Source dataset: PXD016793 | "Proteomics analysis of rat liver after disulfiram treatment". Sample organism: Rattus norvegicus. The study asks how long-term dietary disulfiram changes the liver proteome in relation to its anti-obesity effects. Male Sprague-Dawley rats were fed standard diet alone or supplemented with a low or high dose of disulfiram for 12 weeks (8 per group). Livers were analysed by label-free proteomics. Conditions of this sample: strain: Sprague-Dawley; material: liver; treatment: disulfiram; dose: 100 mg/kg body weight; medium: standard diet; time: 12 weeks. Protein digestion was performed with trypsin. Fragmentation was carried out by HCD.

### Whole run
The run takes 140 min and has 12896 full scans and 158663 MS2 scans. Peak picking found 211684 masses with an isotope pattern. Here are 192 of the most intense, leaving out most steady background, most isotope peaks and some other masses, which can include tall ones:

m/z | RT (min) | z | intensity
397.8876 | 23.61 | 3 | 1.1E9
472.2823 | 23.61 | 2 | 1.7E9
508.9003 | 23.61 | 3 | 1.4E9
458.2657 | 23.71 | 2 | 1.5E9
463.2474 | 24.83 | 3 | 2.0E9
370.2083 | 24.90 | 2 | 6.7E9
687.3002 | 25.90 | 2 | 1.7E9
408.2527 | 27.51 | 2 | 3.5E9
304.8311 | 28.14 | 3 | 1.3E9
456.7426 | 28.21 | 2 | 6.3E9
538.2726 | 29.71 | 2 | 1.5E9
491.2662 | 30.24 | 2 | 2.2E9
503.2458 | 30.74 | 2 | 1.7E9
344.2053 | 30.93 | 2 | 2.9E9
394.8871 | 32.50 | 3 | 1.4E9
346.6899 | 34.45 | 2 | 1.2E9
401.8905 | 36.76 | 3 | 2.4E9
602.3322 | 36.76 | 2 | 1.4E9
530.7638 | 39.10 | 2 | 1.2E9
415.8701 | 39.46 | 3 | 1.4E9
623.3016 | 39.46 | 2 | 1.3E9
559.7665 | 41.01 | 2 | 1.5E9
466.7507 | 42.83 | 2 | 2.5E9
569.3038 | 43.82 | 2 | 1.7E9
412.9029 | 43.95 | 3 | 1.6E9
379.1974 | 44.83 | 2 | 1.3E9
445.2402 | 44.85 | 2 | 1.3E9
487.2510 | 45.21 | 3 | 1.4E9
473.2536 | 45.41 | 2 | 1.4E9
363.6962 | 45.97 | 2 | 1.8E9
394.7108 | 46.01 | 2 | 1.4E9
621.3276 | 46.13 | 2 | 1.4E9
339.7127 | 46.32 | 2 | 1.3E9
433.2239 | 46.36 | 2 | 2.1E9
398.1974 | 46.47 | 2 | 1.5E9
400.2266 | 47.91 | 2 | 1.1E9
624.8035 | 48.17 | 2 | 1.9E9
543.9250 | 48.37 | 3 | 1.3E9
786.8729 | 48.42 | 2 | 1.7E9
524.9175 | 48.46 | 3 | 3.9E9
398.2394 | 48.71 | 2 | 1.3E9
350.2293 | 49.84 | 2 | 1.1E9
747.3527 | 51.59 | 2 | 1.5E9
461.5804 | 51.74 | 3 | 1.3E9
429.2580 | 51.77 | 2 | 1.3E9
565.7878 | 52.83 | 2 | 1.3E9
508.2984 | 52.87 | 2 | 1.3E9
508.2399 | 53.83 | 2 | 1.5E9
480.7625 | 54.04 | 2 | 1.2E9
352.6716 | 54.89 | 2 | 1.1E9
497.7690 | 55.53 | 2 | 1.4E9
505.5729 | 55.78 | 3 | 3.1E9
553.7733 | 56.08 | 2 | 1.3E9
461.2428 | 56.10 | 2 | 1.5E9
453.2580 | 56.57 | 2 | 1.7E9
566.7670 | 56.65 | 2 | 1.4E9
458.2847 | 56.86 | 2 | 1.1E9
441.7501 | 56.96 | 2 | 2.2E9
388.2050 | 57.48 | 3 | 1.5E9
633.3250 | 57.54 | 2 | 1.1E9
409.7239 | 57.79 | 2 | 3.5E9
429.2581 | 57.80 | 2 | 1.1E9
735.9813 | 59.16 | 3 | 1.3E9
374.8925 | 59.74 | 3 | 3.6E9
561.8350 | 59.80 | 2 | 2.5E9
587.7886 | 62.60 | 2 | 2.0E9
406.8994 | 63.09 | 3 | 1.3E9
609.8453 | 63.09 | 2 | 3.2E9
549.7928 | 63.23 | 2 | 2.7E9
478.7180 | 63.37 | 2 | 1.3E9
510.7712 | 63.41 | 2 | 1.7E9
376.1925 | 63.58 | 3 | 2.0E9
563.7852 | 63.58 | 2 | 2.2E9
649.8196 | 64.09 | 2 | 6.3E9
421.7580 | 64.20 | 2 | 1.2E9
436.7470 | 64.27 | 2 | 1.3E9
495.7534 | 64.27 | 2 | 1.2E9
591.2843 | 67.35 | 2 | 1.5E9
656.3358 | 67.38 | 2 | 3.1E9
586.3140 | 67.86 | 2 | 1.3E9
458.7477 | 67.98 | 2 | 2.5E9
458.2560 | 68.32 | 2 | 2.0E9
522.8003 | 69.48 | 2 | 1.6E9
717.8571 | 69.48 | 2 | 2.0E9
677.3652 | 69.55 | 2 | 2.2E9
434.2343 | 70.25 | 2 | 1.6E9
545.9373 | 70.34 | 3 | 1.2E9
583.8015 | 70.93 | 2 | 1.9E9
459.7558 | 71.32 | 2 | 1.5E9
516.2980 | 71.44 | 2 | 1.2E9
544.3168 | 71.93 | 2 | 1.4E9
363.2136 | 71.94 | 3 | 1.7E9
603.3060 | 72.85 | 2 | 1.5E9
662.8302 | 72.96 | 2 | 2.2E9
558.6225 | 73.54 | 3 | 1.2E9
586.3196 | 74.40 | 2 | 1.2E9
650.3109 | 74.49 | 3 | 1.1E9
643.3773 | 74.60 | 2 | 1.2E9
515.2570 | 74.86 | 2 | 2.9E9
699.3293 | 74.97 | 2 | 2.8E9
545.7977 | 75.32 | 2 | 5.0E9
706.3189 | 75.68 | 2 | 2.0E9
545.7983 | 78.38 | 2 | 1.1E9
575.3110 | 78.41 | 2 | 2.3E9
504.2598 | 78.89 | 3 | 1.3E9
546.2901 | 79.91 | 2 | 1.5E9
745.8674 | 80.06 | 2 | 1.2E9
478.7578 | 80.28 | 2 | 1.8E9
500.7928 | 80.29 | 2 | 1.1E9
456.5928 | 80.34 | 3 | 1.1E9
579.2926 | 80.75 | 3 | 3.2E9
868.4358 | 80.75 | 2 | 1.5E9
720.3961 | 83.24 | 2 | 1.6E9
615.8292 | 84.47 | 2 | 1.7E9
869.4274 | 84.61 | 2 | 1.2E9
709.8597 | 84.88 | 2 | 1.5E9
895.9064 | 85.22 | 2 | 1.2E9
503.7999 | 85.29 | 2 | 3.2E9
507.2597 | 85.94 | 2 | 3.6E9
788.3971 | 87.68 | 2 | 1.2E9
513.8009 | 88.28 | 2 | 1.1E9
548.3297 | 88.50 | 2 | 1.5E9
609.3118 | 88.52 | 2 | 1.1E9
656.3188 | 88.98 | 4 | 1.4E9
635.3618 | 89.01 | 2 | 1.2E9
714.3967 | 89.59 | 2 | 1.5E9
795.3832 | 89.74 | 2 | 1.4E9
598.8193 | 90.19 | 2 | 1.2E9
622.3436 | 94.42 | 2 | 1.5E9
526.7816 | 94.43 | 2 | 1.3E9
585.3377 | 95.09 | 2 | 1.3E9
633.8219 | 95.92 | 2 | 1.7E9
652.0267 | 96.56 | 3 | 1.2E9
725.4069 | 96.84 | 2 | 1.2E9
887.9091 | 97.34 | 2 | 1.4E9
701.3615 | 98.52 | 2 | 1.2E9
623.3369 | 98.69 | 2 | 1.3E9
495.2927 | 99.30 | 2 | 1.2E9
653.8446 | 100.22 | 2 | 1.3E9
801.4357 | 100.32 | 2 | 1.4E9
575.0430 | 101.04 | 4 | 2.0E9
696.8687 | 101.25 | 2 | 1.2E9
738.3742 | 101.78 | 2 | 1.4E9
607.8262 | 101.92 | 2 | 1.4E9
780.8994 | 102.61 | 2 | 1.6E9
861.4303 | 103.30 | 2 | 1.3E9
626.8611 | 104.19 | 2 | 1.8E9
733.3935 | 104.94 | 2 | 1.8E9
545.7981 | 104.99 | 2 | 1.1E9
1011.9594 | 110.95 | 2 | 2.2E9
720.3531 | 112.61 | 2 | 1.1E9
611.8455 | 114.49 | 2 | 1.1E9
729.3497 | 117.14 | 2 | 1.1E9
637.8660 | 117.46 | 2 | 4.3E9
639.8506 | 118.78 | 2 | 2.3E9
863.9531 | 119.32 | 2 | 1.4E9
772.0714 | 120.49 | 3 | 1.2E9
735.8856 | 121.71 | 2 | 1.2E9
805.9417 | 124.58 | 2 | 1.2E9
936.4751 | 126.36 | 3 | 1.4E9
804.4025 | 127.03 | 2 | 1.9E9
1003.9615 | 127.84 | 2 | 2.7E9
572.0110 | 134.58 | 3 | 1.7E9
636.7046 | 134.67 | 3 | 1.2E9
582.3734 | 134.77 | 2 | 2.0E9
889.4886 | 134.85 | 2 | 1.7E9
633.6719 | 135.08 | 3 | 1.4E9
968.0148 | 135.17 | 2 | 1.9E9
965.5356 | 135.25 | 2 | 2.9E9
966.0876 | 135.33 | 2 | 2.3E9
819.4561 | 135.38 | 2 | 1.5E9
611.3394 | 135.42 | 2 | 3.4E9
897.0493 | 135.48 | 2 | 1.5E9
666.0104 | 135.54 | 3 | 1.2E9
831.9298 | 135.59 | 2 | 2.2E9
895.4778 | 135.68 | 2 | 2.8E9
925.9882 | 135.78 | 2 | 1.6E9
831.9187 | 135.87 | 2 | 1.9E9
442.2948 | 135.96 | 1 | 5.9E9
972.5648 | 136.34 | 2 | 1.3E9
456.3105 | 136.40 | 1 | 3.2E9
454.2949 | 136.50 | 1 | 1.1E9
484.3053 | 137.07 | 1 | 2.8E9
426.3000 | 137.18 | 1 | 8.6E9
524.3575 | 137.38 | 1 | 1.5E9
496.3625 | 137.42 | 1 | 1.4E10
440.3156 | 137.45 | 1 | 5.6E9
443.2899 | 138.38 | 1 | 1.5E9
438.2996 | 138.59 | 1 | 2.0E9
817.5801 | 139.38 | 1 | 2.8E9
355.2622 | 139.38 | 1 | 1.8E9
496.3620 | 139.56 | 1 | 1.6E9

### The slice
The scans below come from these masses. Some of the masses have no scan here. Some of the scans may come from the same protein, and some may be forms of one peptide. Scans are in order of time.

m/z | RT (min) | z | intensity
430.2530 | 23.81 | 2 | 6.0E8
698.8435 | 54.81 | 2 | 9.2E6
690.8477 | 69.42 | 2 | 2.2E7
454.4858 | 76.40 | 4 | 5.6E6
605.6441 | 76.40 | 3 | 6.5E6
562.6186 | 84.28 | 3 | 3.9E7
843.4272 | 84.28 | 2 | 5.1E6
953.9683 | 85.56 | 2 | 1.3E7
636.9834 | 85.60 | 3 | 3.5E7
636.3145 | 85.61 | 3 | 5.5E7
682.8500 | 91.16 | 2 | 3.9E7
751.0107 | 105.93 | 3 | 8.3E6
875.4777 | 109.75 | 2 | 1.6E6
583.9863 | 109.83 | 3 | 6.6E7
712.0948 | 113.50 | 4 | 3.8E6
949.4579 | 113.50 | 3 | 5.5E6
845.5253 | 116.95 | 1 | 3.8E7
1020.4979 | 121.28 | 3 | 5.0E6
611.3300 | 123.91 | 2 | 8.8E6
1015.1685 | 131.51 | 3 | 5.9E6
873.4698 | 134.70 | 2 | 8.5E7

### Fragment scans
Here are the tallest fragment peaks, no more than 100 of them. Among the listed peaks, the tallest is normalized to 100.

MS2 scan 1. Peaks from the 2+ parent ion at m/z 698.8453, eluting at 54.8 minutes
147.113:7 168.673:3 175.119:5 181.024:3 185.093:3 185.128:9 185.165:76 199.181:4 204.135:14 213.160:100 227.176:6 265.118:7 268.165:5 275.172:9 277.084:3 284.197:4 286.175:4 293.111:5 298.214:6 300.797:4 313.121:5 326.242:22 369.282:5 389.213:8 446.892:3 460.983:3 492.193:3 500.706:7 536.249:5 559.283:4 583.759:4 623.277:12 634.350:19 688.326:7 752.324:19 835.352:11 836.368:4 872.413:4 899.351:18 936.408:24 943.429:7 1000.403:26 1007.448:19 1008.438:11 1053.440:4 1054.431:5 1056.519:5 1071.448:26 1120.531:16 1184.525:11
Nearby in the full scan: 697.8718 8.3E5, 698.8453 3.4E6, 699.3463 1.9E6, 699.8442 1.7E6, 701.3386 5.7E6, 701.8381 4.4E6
Labelled peaks:
147.113 y1 +K
204.135 y2 +G
275.172 y3 +A
389.213 y4 +N
536.249 y5 +M(+15.99)
623.277 y6 +S
752.324 y7 +E
899.351 y8 +M(+15.99)
1000.403 y9 +T
500.706 y9++
1071.448 y10 +A
1184.525 y11 +L
213.160 b2 +VL
326.242 b3 +L
559.283 y6-CH4SO
688.326 y7-CH4SO
936.408 y9-CH4SO
492.193 y9-NH3++
1007.448 y10-CH4SO
1053.440 y10-H2O
1054.431 y10-NH3
1120.531 y11-CH4SO
583.759 y11-H2O++
185.165 a2
185.128 int. LA
199.181 int. LL-CO
227.176 int. LL
268.165 int. LAT-H2O
277.084 int. M(+15.99)E
286.175 int. LAT
298.214 int. LLA
Candidate: VLLATM(+15.99)ESM(+15.99)NAGK (99%)

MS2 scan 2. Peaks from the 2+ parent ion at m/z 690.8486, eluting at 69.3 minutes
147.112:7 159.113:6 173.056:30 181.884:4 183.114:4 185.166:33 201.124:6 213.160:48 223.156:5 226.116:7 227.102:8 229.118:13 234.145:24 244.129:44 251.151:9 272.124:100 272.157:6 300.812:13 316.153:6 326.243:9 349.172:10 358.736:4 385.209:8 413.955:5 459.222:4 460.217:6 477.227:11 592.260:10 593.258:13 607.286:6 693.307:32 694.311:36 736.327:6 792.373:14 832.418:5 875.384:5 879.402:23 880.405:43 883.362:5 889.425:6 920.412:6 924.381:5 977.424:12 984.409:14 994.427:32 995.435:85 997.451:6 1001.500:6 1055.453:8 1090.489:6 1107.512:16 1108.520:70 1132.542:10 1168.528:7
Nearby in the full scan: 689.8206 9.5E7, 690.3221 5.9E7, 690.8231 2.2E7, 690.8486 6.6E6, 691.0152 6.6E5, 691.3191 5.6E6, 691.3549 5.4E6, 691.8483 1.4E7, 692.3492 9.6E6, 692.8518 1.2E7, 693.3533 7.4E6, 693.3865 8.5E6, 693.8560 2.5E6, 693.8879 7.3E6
Compared with scan 1, the neutral mass is about 15.99 Da lighter. Shared peaks include that scan's b2, b3 and y1. Moved by the same mass: that scan's y6 to 607.286, y7 to 736.327, y8 to 883.362, y9 to 984.409, y10 to 1055.453.
Labelled peaks:
147.112 y1 +K
607.286 y6
736.327 y7 +E
883.362 y8 +M(+15.99)
984.409 y9 +T
1055.453 y10 +A
1168.528 y11 +L
213.160 b2 +VL
326.243 b3 +L
920.412 y9-CH4SO
185.166 a2
Candidate: VLLATM(+15.99)ESMNAGK (99%)

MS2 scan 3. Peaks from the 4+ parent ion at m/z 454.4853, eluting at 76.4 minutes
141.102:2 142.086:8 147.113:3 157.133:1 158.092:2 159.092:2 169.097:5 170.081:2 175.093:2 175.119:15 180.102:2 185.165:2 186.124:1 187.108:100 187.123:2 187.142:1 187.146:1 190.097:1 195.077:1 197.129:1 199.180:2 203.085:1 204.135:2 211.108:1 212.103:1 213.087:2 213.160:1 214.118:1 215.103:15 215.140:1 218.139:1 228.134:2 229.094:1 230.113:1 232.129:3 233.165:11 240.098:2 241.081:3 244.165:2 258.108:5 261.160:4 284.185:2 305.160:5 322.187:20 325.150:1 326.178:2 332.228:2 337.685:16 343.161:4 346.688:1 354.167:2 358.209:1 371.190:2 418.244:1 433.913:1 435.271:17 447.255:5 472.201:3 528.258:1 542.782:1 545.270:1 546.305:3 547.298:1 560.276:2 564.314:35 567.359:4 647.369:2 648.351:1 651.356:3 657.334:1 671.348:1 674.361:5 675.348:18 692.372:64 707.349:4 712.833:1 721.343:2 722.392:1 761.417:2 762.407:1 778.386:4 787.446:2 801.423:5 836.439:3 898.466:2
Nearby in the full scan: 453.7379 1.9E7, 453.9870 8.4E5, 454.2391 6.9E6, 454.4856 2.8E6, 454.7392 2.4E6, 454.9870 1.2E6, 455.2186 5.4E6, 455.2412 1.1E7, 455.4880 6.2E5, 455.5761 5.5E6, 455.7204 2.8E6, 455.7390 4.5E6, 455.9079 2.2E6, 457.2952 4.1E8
Labelled peaks:
147.113 y1 +K
332.228 y3 +GK
447.255 y4 +N(+0.98)
647.369 y6 +SL
761.417 y7 +N
898.466 y8 +H
542.782 y9++ +W
721.343 y12++ +NNE
261.160 b2 +IF
712.833 y12-NH3++
233.165 a2
159.092 Imm-W
Candidate: IFINNEWHNSLN(+0.98)GKK (90%)

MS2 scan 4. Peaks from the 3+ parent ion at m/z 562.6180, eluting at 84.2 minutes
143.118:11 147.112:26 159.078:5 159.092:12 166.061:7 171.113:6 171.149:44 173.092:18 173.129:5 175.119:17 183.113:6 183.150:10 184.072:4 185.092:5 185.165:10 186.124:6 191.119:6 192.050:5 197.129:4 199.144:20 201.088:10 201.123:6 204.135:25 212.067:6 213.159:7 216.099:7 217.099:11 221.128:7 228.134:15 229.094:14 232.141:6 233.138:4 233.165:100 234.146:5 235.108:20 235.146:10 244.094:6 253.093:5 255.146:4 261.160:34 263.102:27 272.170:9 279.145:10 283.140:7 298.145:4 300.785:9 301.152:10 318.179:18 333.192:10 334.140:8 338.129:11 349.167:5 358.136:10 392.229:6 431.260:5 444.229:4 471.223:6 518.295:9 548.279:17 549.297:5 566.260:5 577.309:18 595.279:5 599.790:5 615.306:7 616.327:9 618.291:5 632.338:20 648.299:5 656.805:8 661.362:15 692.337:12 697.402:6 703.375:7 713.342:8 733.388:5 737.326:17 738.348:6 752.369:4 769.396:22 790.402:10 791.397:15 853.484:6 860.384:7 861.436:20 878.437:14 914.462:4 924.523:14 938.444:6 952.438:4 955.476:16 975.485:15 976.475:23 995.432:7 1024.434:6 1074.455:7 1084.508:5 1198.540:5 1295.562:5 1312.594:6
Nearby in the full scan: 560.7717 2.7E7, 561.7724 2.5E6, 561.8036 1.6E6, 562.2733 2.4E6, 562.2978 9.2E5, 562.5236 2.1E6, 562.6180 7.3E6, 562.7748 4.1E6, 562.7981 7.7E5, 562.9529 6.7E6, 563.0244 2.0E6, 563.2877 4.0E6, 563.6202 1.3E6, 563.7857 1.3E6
Compared with scan 3, this peptide measures about 129.08 Da lighter. Shared peaks include scan 3's b2 and y1. Shifted by that mass, divided by the ion's charge: that scan's y4 to 318.179 (y3 here), y6 to 518.295 (y5 here), y7 to 632.338 (y6 here), y8 to 769.396 (y7 here), y12++ to 656.805 (y11++ here).
Labelled peaks:
147.112 y1 +K
204.135 y2 +G
318.179 y3 +N
431.260 y4 +L
518.295 y5 +S
632.338 y6 +N
769.396 y7 +H
955.476 y8 +W
1084.508 y9 +E
1198.540 y10 +N
599.790 y10++
1312.594 y11 +N
656.805 y11++
713.342 y12++ +I
261.160 b2 +IF
186.124 y2-H2O
301.152 y3-NH3
615.306 y6-NH3
752.369 y7-NH3
938.444 y8-NH3
1295.562 y11-NH3
648.299 y11-NH3++
233.165 a2
358.136 int. NNE
471.223 int. INNE
159.092 Imm-W
Candidate: IFINNEWHNSLNGK (99%)

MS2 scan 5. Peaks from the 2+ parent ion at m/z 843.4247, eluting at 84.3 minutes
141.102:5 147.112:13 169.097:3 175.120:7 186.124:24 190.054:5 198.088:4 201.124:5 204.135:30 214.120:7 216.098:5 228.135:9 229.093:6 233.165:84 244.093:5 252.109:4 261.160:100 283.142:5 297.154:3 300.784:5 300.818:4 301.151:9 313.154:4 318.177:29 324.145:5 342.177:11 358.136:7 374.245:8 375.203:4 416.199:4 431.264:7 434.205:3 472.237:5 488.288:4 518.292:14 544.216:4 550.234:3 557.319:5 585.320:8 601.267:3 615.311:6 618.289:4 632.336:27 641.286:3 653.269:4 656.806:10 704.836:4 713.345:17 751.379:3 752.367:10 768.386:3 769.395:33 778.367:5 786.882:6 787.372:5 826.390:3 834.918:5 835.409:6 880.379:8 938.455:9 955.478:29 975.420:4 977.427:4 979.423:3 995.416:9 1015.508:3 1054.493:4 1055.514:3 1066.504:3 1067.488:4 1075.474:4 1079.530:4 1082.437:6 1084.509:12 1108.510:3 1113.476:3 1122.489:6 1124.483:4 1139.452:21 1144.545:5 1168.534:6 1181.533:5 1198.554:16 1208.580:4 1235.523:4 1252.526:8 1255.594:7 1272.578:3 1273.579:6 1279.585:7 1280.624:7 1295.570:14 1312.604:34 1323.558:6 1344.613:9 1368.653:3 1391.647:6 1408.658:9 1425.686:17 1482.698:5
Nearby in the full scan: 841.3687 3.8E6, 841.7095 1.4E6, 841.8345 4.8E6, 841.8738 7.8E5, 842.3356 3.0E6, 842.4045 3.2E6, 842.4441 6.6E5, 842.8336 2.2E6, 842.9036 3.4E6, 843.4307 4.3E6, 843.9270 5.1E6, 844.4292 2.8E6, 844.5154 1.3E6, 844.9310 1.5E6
The same neutral mass as scan 4, at another charge and at about the same time. Recurring here: scan 4's y6, y7, y8, y9, y10, y11, y11++ and y12++.
Labelled peaks:
147.112 y1 +K
204.135 y2 +G
318.177 y3 +N
431.264 y4 +L
518.292 y5 +S
632.336 y6 +N
769.395 y7 +H
955.478 y8 +W
1084.509 y9 +E
1198.554 y10 +N
1312.604 y11 +N
656.806 y11++
1425.686 y12 +I
713.345 y12++
786.882 y13++ +F
261.160 b2 +IF
374.245 b3 +I
488.288 b4 +N
1054.493 b8
1168.534 b9 +N
1255.594 b10 +S
1368.653 b11 +L
1482.698 b12 +N
186.124 y2-H2O
301.151 y3-NH3
615.311 y6-NH3
751.379 y7-H2O
752.367 y7-NH3
938.455 y8-NH3
1066.504 y9-H2O
1067.488 y9-NH3
1181.533 y10-NH3
1295.570 y11-NH3
1408.658 y12-NH3
704.836 y12-NH3++
778.367 y13-NH3++
233.165 a2
834.918 p-NH3++
201.124 int. SL
228.135 int. IN
229.093 int. NN
244.093 int. NE
252.109 int. HN
324.145 int. WH
342.177 int. INN
358.136 int. NNE
375.203 int. FIN
544.216 int. NNEW
Candidate: IFINNEWHNSLNGK (99%)
Probable co-eluting peptide: GSAFAIGSDGLC(+57.02)C(+57.02)QSR (2+), giving y1 175.120, b3 216.098, b5 434.205, y7 880.379, y9 1082.437, y10 1139.452

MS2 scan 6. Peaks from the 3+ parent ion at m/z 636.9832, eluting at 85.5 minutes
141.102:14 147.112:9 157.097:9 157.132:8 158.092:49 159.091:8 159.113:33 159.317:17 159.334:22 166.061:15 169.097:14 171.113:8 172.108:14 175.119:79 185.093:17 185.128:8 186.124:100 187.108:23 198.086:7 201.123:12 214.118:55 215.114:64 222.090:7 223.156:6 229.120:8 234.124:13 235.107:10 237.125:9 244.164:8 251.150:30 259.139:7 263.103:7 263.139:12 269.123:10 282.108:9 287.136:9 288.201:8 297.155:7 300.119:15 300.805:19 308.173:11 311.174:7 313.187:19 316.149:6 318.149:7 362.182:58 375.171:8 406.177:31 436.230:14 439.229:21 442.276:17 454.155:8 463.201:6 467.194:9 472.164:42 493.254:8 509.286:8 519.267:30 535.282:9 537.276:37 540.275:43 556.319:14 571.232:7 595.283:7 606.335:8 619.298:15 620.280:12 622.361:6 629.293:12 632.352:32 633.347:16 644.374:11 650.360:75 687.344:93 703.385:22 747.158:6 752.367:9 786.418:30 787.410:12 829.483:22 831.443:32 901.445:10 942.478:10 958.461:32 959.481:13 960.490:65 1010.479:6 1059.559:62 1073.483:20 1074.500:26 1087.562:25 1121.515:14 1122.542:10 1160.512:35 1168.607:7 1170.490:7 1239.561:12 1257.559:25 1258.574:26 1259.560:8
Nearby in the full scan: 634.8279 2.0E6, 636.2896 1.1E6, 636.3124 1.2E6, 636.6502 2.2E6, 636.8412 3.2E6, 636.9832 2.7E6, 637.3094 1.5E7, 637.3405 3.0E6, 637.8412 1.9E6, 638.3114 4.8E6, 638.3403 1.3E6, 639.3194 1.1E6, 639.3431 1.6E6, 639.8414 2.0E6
Labelled peaks:
175.119 y1 +R
439.229 y3 +YT
540.275 y4 +T
687.344 y5 +F
786.418 y6 +V
901.445 y7 +D
958.461 y8 +G
1073.483 y9 +D
1160.512 y10 +S
1257.559 y11 +P
629.293 y11++
251.150 b2 +IH
308.173 b3 +G
436.230 b4 +Q
537.276 b5 +T
650.360 b6 +I
1121.515 b11
158.092 y1-NH3
259.139 y2-NH3
1239.561 y11-H2O
620.280 y11-H2O++
519.267 b5-H2O
632.352 b6-H2O
223.156 a2
509.286 a5
269.123 int. GQT-H2O
282.108 int. PSD-H2O
287.136 int. GQT
300.119 int. PSD
472.164 int. PSDGD
571.232 int. PSDGDV
Candidate: IHGQTIPSDGDVFTYTR as its M+2 isotope (99%)

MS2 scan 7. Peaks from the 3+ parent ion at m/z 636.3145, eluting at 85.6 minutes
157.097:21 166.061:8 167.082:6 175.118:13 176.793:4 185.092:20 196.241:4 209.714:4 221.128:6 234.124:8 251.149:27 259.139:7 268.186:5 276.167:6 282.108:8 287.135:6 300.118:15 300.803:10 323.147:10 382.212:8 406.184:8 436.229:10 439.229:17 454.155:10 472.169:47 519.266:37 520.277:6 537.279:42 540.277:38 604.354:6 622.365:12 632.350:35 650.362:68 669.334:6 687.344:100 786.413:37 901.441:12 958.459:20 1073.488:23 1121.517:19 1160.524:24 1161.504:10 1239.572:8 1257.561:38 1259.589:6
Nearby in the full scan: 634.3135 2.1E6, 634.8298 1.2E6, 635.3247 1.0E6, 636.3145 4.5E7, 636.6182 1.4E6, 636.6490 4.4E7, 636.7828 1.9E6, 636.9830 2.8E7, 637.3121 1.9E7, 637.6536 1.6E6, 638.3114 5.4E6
Labelled peaks:
175.118 y1 +R
276.167 y2 +T
439.229 y3 +Y
540.277 y4 +T
687.344 y5 +F
786.413 y6 +V
901.441 y7 +D
958.459 y8 +G
1073.488 y9 +D
1160.524 y10 +S
1257.561 y11 +P
251.149 b2 +IH
436.229 b4 +GQ
537.279 b5 +T
650.362 b6 +I
1121.517 b11
259.139 y2-NH3
669.334 y5-H2O
1239.572 y11-H2O
519.266 b5-H2O
632.350 b6-H2O
622.365 a6
157.097 int. PS-CO
167.082 int. PS-H2O
185.092 int. PS
282.108 int. PSD-H2O
287.135 int. GQT
300.118 int. PSD
323.147 int. HGQ
472.169 int. PSDGD
Candidate: IHGQTIPSDGDVFTYTR (99%)

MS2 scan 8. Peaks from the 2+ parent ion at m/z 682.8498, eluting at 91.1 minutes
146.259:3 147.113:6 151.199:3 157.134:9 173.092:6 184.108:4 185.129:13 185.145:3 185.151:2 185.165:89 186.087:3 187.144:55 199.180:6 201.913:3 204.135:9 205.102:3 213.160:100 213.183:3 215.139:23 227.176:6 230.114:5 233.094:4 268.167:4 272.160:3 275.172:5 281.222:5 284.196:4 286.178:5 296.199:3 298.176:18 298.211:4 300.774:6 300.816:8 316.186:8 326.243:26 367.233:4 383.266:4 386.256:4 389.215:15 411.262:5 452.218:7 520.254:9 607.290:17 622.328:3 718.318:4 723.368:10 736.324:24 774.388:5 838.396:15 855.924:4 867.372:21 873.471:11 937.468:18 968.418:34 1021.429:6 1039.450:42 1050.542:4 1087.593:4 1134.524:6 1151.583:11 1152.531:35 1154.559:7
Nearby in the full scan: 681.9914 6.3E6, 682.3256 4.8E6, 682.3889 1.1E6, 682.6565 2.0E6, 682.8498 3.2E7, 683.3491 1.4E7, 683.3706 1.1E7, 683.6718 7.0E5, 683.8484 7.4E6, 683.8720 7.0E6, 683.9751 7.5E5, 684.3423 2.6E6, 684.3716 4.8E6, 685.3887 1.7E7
Relative to scan 2, the neutral mass is about 16.00 Da lighter. Shared peaks include scan 2's b2, b3, y1, y6 and y7. Shifted by that mass: that scan's y8 to 867.372, y9 to 968.418, y10 to 1039.450, y11 to 1152.531.
Labelled peaks:
147.113 y1 +K
204.135 y2 +G
275.172 y3 +A
389.215 y4 +N
520.254 y5 +M
607.290 y6 +S
736.324 y7 +E
867.372 y8 +M
968.418 y9 +T
1039.450 y10 +A
1152.531 y11 +L
213.160 b2 +VL
326.243 b3 +L
718.318 y7-H2O
1021.429 y10-H2O
1134.524 y11-H2O
185.165 a2
157.134 int. LA-CO
173.092 int. AT
185.129 int. LA
186.087 int. NA
199.180 int. LL-CO
205.102 int. TM-CO
227.176 int. LL
233.094 int. TM
268.167 int. LAT-H2O
286.178 int. LAT
298.211 int. LLA
Candidate: VLLATMESMNAGK (99%)
Probable co-eluting peptide: TLTIVDTGIGM(+15.99)TK (2+), giving b2 215.139, b3 316.186, y4 452.218, y6 622.328, y7 723.368, y8 838.396, y9 937.468

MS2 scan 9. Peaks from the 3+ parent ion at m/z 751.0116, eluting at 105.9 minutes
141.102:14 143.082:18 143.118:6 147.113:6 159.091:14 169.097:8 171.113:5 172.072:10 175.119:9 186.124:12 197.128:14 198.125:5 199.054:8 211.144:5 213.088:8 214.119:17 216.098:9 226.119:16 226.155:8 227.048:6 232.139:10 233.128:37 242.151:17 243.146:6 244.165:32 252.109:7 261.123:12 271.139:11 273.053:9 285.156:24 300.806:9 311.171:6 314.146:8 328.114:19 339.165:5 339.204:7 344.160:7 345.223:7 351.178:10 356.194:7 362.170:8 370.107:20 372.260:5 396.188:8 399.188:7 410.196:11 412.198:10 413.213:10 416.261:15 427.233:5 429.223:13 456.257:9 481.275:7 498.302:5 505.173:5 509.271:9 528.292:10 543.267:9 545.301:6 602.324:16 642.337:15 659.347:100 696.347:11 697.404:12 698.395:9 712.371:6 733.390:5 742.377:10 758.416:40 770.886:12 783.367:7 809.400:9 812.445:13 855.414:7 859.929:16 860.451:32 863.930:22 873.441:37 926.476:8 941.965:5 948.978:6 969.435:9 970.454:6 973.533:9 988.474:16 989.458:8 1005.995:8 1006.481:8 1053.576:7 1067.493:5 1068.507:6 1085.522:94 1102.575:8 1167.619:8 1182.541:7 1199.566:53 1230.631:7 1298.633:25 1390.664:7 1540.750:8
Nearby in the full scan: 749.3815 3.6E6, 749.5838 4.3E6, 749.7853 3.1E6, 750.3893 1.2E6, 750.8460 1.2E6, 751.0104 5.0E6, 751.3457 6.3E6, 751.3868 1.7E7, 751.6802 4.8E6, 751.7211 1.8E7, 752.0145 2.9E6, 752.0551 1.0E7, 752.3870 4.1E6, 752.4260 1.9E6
Labelled peaks:
147.113 y1 +K
244.165 y2 +P
372.260 y3 +K
697.404 y6 +SHT
860.451 y7 +Y
973.533 y8 +I
1102.575 y9 +E
1230.631 y10 +Q
1390.664 y11 +C(+57.02)
809.400 y13++ +NL
859.929 y14++ +T
273.053 b2 +C(+39.99)E
370.107 b3 +P
226.155 y2-H2O
Candidate: C(+39.99)EPYTNLC(+57.02)QEIYSHTKPK (40%)

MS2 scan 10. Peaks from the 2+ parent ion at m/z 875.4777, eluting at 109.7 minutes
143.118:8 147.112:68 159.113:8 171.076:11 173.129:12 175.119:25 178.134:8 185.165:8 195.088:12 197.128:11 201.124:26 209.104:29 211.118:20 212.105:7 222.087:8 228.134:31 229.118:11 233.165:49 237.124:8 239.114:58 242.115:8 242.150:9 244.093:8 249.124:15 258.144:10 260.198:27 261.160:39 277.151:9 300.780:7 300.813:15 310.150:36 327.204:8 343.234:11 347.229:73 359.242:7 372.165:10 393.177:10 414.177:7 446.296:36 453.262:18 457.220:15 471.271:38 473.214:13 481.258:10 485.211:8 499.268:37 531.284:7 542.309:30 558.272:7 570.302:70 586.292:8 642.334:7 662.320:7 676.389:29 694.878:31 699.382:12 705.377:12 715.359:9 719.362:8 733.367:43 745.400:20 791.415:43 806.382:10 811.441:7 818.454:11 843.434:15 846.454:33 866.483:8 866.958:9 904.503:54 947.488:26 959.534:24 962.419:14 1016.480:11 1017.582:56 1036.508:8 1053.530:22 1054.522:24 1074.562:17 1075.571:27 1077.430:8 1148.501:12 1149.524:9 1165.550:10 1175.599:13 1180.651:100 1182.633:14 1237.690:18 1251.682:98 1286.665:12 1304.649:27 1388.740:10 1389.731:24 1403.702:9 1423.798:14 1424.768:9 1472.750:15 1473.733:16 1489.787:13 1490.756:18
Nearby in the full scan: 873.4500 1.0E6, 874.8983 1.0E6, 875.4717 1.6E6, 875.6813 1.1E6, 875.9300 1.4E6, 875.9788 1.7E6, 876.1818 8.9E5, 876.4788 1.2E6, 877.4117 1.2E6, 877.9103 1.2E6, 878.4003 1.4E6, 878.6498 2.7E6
Labelled peaks:
147.112 y1 +K
260.198 y2 +I
347.229 y3 +S
446.296 y4 +V
676.389 y6 +TE
791.415 y7 +D
904.503 y8 +L
1017.582 y9 +L
1180.651 y10 +Y
1251.682 y11 +A
1388.740 y12 +H
694.878 y12++
1489.787 y13 +T
745.400 y13++
261.160 b2 +IF
499.268 b4 +TH
570.302 b5 +A
733.367 b6 +Y
846.454 b7 +L
959.534 b8 +L
1074.562 b9 +D
1175.599 b10 +T
1304.649 b11 +E
1403.702 b12 +V
1490.756 b13 +S
481.258 b4-H2O
715.359 b6-H2O
471.271 b8-H2O++
1472.750 b13-H2O
233.165 a2
542.309 a5
705.377 a6
818.454 a7
866.958 p-NH3++
173.129 int. SI-CO
201.124 int. SI
209.104 int. HA
211.118 int. TH-CO
229.118 int. LD
239.114 int. TH
249.124 int. FT
310.150 int. THA
372.165 int. HAY
457.220 int. FTHA
473.214 int. THAY
Candidate: IFTHAYLLDTEVSIK (99%)

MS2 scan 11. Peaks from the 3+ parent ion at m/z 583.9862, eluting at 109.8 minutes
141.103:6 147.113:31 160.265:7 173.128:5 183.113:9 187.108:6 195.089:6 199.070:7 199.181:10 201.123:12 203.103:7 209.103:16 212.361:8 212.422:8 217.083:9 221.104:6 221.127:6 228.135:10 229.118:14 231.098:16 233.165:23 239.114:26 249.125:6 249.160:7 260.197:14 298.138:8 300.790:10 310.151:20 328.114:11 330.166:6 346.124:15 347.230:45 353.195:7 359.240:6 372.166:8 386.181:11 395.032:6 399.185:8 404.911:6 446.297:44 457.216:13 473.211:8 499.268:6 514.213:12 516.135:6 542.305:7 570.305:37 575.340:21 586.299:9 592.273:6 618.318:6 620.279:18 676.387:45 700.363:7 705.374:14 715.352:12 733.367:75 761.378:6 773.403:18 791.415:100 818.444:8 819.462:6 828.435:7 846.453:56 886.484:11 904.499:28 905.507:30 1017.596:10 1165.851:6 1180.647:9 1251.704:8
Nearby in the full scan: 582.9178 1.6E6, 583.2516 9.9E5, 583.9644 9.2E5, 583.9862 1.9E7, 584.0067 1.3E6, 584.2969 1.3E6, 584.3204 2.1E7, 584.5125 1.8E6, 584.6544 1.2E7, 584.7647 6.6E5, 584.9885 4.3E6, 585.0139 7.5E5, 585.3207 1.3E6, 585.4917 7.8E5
The same neutral mass as scan 10, in a different charge state and at about the same time. The peaks in common include that scan's y1, y2, y3, y4, y6, y7, y8 and y10.
Labelled peaks:
147.113 y1 +K
260.197 y2 +I
347.230 y3 +S
446.297 y4 +V
575.340 y5 +E
676.387 y6 +T
791.415 y7 +D
904.499 y8 +L
1180.647 y10 +YL
499.268 b4
570.305 b5 +A
733.367 b6 +Y
846.453 b7 +L
773.403 y7-H2O
886.484 y8-H2O
715.352 b6-H2O
828.435 b7-H2O
233.165 a2
705.374 a6
173.128 int. SI-CO
183.113 int. SI-H2O
187.108 int. VS
199.070 int. DT-H2O
201.123 int. SI
203.103 int. TE-CO
209.103 int. HA
217.083 int. DT
221.104 int. TH-H2O
221.127 int. FT-CO
229.118 int. LD
231.098 int. TE
239.114 int. TH
249.125 int. FT
310.151 int. THA
328.114 int. DTE-H2O
330.166 int. LDT
346.124 int. DTE
372.166 int. HAY
386.181 int. FTH
905.507 y8 isotope
Candidate: IFTHAYLLDTEVSIK (99%)

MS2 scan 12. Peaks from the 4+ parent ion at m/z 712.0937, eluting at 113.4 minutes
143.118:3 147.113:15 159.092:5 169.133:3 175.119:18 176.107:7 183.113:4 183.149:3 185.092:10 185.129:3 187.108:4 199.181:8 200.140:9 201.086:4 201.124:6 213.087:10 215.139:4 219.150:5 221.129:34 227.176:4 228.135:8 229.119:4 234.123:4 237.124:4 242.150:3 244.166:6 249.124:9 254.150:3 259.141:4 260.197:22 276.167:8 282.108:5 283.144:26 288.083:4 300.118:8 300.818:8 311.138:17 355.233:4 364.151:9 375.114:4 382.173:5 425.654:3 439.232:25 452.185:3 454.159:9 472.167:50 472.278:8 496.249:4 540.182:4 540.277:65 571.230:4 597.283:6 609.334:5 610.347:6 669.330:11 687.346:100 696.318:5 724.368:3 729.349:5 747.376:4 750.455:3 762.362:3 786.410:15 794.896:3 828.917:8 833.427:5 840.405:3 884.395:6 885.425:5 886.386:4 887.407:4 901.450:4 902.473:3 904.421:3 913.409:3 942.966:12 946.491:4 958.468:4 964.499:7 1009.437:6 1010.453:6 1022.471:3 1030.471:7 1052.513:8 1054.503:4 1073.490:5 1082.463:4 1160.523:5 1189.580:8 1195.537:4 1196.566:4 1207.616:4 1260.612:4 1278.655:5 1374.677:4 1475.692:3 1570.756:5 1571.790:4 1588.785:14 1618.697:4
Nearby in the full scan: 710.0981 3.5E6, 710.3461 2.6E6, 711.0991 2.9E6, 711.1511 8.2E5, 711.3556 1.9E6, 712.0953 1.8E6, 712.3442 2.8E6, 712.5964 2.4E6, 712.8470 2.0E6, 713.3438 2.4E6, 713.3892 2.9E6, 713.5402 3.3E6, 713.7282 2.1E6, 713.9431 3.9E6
Compared with scan 7, the neutral mass is about 938.42 Da heavier. Shared peaks include scan 7's y3, y4, y5, y6, y7, y8, y9 and y10. Moved by the same mass: that scan's b2 to 1189.580 (b10 here), b4 to 1374.677 (b12 here), b5 to 1475.692 (b13 here), b6 to 1588.785 (b14 here).
Labelled peaks:
175.119 y1 +R
276.167 y2 +T
439.232 y3 +Y
540.277 y4 +T
687.346 y5 +F
786.410 y6 +V
901.450 y7 +D
958.468 y8 +G
1073.490 y9 +D
1160.523 y10 +S
311.138 b2 +YF
382.173 b3 +A
696.318 b6 +GWA
1052.513 b9 +DKI
1189.580 b10 +H
1374.677 b12 +GQ
1475.692 b13 +T
1588.785 b14 +I
794.896 b14++
1030.471 b19++
259.141 y2-NH3
669.330 y5-H2O
729.349 b13-H2O++
1570.756 b14-H2O
1571.790 b14-NH3
1195.537 b22-NH3++
283.144 a2
185.092 int. PS
215.139 int. TI
221.129 int. FT-CO
249.124 int. FT
282.108 int. PSD-H2O
288.083 int. DGD
300.118 int. PSD
375.114 int. SDGD
472.167 int. PSDGD
159.092 Imm-W
Candidate: YFAGWADKIHGQTIPSDGDVFTYTR (99%)

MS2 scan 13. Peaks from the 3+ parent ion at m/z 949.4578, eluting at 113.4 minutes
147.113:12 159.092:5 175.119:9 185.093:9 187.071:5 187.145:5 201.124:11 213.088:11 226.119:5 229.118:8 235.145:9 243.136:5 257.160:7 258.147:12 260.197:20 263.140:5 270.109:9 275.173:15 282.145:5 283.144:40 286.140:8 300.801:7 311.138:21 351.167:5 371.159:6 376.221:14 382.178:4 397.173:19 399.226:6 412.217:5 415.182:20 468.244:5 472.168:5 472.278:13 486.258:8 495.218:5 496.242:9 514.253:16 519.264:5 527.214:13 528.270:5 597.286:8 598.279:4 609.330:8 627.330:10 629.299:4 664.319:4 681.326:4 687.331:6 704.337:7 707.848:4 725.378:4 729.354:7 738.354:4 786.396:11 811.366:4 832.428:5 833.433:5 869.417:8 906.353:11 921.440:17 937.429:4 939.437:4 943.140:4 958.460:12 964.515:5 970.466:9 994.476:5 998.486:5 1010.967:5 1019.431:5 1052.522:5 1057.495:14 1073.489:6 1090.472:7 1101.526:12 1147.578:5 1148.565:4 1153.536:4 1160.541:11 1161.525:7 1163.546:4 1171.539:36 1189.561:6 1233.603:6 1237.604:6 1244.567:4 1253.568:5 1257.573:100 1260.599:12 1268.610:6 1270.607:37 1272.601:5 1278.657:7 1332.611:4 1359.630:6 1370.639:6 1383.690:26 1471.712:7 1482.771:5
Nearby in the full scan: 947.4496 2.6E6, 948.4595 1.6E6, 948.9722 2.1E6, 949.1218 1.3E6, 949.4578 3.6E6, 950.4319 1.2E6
Labelled peaks:
175.119 y1 +R
958.460 y8
1073.489 y9 +D
1160.541 y10 +S
1257.573 y11 +P
629.299 y11++
1370.639 y12 +I
1471.712 y13 +T
311.138 b2 +YF
382.178 b3 +A
939.437 b8
1052.522 b9 +I
1189.561 b10 +H
738.354 b13++ +GQT
1153.536 b21++
921.440 b8-H2O
729.354 b13-H2O++
786.396 b14-NH3++
283.144 a2
399.226 int. TIPS
472.168 int. PSDGD
159.092 Imm-W
Candidate: YFAGWADKIHGQTIPSDGDVFTYTR as its M+1 isotope (98%)

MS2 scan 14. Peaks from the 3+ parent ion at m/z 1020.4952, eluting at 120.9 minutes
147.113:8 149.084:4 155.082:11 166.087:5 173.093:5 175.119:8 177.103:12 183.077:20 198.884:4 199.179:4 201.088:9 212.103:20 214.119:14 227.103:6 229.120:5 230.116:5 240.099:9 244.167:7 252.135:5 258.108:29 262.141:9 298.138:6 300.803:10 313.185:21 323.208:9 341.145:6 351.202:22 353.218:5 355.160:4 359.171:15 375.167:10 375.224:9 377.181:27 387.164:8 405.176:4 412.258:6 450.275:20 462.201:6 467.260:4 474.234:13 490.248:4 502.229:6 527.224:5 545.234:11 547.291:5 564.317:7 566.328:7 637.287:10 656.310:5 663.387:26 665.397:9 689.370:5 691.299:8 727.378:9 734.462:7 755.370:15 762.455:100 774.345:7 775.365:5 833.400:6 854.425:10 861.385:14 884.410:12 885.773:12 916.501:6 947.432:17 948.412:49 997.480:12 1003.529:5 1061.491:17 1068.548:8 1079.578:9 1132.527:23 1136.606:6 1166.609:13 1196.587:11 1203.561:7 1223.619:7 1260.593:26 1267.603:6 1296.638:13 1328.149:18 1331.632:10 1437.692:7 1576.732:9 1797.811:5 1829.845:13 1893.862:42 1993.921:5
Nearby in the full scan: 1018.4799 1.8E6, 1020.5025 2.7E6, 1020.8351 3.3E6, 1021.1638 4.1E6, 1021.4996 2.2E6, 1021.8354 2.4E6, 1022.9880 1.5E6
Labelled peaks:
147.113 y1 +K
262.141 y2 +D
375.224 y3 +I
490.248 y4 +D
637.287 y5 +M(+15.99)
774.345 y6 +H
861.385 y7 +S
948.412 y8 +S
1061.491 y9 +I
1132.527 y10 +A
1203.561 y11 +A
1260.593 y12 +G
1331.632 y13 +A
1576.732 y16 +GST
1893.862 y19 +PGY
947.432 y19++
1328.149 y27++
201.088 b2 +EA
258.108 b3 +G
405.176 b4 +F
502.229 b5 +P
656.310 b7 +PG
755.370 b8 +V
854.425 b9 +V
1166.609 b12 +NVV
884.410 y8-CH4SO
1196.587 y12-CH4SO
183.077 b2-H2O
240.099 b3-H2O
387.164 b4-H2O
173.093 a2
230.116 a3
377.181 a4
474.234 a5
727.378 a8
252.135 int. PPG
313.185 int. VVN
351.202 int. PPGV
353.218 int. PGVV
375.167 int. PGYG
412.258 int. VVNV
462.201 int. PGYGS
467.260 int. PGVVN
564.317 int. PPGVVN
566.328 int. PGVVNV
Candidate: EAGFPPGVVNVVPGYGSTAGAAISSHM(+15.99)DIDK (99%)

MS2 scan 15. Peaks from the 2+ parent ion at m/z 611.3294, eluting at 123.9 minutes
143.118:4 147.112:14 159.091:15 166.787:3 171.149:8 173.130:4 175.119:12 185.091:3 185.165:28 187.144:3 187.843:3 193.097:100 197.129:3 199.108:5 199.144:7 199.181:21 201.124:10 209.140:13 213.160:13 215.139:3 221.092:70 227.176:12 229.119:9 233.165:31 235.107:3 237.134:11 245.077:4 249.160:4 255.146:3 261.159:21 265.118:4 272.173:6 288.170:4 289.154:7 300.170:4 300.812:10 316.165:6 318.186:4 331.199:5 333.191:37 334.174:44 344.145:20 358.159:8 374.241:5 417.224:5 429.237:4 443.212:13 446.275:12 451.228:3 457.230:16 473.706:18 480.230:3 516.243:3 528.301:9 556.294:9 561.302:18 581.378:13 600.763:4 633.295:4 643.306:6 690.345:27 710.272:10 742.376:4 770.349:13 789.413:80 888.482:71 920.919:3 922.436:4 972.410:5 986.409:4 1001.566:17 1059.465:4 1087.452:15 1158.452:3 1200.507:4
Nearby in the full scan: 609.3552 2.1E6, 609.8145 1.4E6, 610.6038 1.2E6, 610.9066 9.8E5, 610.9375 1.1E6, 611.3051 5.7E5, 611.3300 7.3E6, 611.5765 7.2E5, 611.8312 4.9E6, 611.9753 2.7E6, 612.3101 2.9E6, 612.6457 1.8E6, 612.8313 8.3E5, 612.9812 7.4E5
Labelled peaks:
147.112 y1 +K
333.191 y2 +W
446.275 y3 +L
561.302 y4 +D
690.345 y5 +E
789.413 y6 +V
888.482 y7 +V
1001.566 y8 +I
221.092 b2 +GY
334.174 b3 +I
316.165 b3-H2O
193.097 a2
171.149 int. VV-CO
185.165 int. IV-CO
199.144 int. VV
201.124 int. VE-CO
213.160 int. IV
229.119 int. VE
245.077 int. ED
272.173 int. LW-CO
300.170 int. LW
344.145 int. VED
358.159 int. EDL
443.212 int. VVED
457.230 int. VEDL
159.091 Imm-W
Candidate: GYIVVEDLWK (99%)
Probable co-eluting peptide: ILFIFIDSDHTDNQR (3+), giving y1 175.119, b2 227.176, b3 374.241, y5 633.295, y6 770.349, y8 972.410

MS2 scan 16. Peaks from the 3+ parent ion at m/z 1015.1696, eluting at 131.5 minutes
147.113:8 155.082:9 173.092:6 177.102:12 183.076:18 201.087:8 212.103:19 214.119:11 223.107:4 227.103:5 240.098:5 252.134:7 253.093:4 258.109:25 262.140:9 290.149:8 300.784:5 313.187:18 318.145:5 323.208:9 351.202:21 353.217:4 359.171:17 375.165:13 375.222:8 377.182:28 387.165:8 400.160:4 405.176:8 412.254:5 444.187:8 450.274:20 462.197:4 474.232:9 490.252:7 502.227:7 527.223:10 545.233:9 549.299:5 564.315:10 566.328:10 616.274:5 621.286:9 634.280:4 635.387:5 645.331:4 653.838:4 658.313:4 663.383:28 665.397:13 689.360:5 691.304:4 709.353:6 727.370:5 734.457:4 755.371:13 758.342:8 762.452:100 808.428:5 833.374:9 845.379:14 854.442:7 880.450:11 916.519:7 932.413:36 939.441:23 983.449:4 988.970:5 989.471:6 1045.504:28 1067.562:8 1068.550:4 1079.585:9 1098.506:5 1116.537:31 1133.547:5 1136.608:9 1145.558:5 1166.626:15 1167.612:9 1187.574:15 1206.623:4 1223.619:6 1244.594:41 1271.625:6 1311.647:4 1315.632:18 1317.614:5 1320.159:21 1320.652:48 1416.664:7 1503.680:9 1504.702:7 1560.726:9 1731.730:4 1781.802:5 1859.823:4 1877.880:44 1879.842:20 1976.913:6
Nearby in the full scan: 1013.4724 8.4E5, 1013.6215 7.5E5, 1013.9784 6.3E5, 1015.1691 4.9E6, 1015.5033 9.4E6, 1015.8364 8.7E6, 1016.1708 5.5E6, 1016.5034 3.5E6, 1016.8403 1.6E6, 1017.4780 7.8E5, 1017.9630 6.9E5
Relative to scan 14, the neutral mass is about 15.98 Da lighter. Recurring here: scan 14's b5, b8, b9, b12, y1, y2, y3 and y4. Moved by the same mass: that scan's y9 to 1045.504, y10 to 1116.537, y11 to 1187.574, y12 to 1244.594, y13 to 1315.632.
Labelled peaks:
147.113 y1 +K
262.140 y2 +D
375.222 y3 +I
490.252 y4 +D
621.286 y5 +M
758.342 y6 +H
845.379 y7 +S
932.413 y8 +S
1045.504 y9 +I
1116.537 y10 +A
1187.574 y11 +A
1244.594 y12 +G
1315.632 y13 +A
658.313 y13++
1416.664 y14 +T
1560.726 y16 +GS
1877.880 y19 +PGY
939.441 y19++
1976.913 y20 +V
988.970 y20++
1271.625 y26++
1320.159 y27++ +P
201.087 b2 +EA
258.109 b3 +G
405.176 b4 +F
502.227 b5 +P
755.371 b8 +PGV
854.442 b9 +V
1067.562 b11 +NV
1166.626 b12 +V
1098.506 y10-H2O
1311.647 y27-NH3++
183.076 b2-H2O
240.098 b3-H2O
387.165 b4-H2O
173.092 a2
377.182 a4
474.232 a5
155.082 int. PG
214.119 int. VN
252.134 int. PPG
313.187 int. VVN
318.145 int. PGY
351.202 int. PPGV
353.217 int. PGVV
375.165 int. PGYG
412.254 int. VVNV
462.197 int. PGYGS
564.315 int. PPGVVN
566.328 int. PGVVNV
989.471 y20++ isotope
1320.652 y27++ isotope
Candidate: EAGFPPGVVNVVPGYGSTAGAAISSHMDIDK (99%)

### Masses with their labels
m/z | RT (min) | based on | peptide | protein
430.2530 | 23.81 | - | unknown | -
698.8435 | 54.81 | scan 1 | VLLATM(+15.99)ESM(+15.99)NAGK | Aldh1a7
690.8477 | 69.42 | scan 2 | VLLATM(+15.99)ESMNAGK | Aldh1a7
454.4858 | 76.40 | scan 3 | IFINNEWHNSLN(+0.98)GKK | Aldh1a7
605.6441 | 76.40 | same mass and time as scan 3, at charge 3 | IFINNEWHNSLN(+0.98)GKK | Aldh1a7
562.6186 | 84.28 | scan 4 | IFINNEWHNSLNGK | Aldh1a7
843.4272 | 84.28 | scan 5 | IFINNEWHNSLNGK | Aldh1a7
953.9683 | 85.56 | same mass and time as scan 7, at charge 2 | IHGQTIPSDGDVFTYTR | Aldh1a7
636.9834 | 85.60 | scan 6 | IHGQTIPSDGDVFTYTR as its M+2 isotope | Aldh1a7
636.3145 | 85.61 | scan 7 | IHGQTIPSDGDVFTYTR | Aldh1a7
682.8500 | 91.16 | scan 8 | VLLATMESMNAGK | Aldh1a7
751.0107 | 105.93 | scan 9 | C(+39.99)EPYTNLC(+57.02)QEIYSHTKPK (only a guess) | Apoo, if the peptide is right
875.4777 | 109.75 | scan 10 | IFTHAYLLDTEVSIK | Aldh1a7
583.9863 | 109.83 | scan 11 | IFTHAYLLDTEVSIK | Aldh1a7
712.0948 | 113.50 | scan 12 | YFAGWADKIHGQTIPSDGDVFTYTR | Aldh1a7
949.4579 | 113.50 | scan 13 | YFAGWADKIHGQTIPSDGDVFTYTR as its M+1 isotope | Aldh1a7
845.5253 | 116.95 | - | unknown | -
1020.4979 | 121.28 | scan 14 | EAGFPPGVVNVVPGYGSTAGAAISSHM(+15.99)DIDK | Aldh1a7
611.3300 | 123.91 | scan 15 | GYIVVEDLWK | Apoo
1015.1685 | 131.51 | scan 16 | EAGFPPGVVNVVPGYGSTAGAAISSHMDIDK | Aldh1a7
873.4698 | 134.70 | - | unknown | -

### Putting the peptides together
- Scans 1, 2, 3, 4, 5, 6, 7, 8, 10, 11, 12, 13, 14 and 16: 7 peptides of Aldehyde dehydrogenase, cytosolic 1 (Aldh1a7, P13601). These scans cover residues 23-37, 101-128, 132-156 and 211-241 of its 501 residues.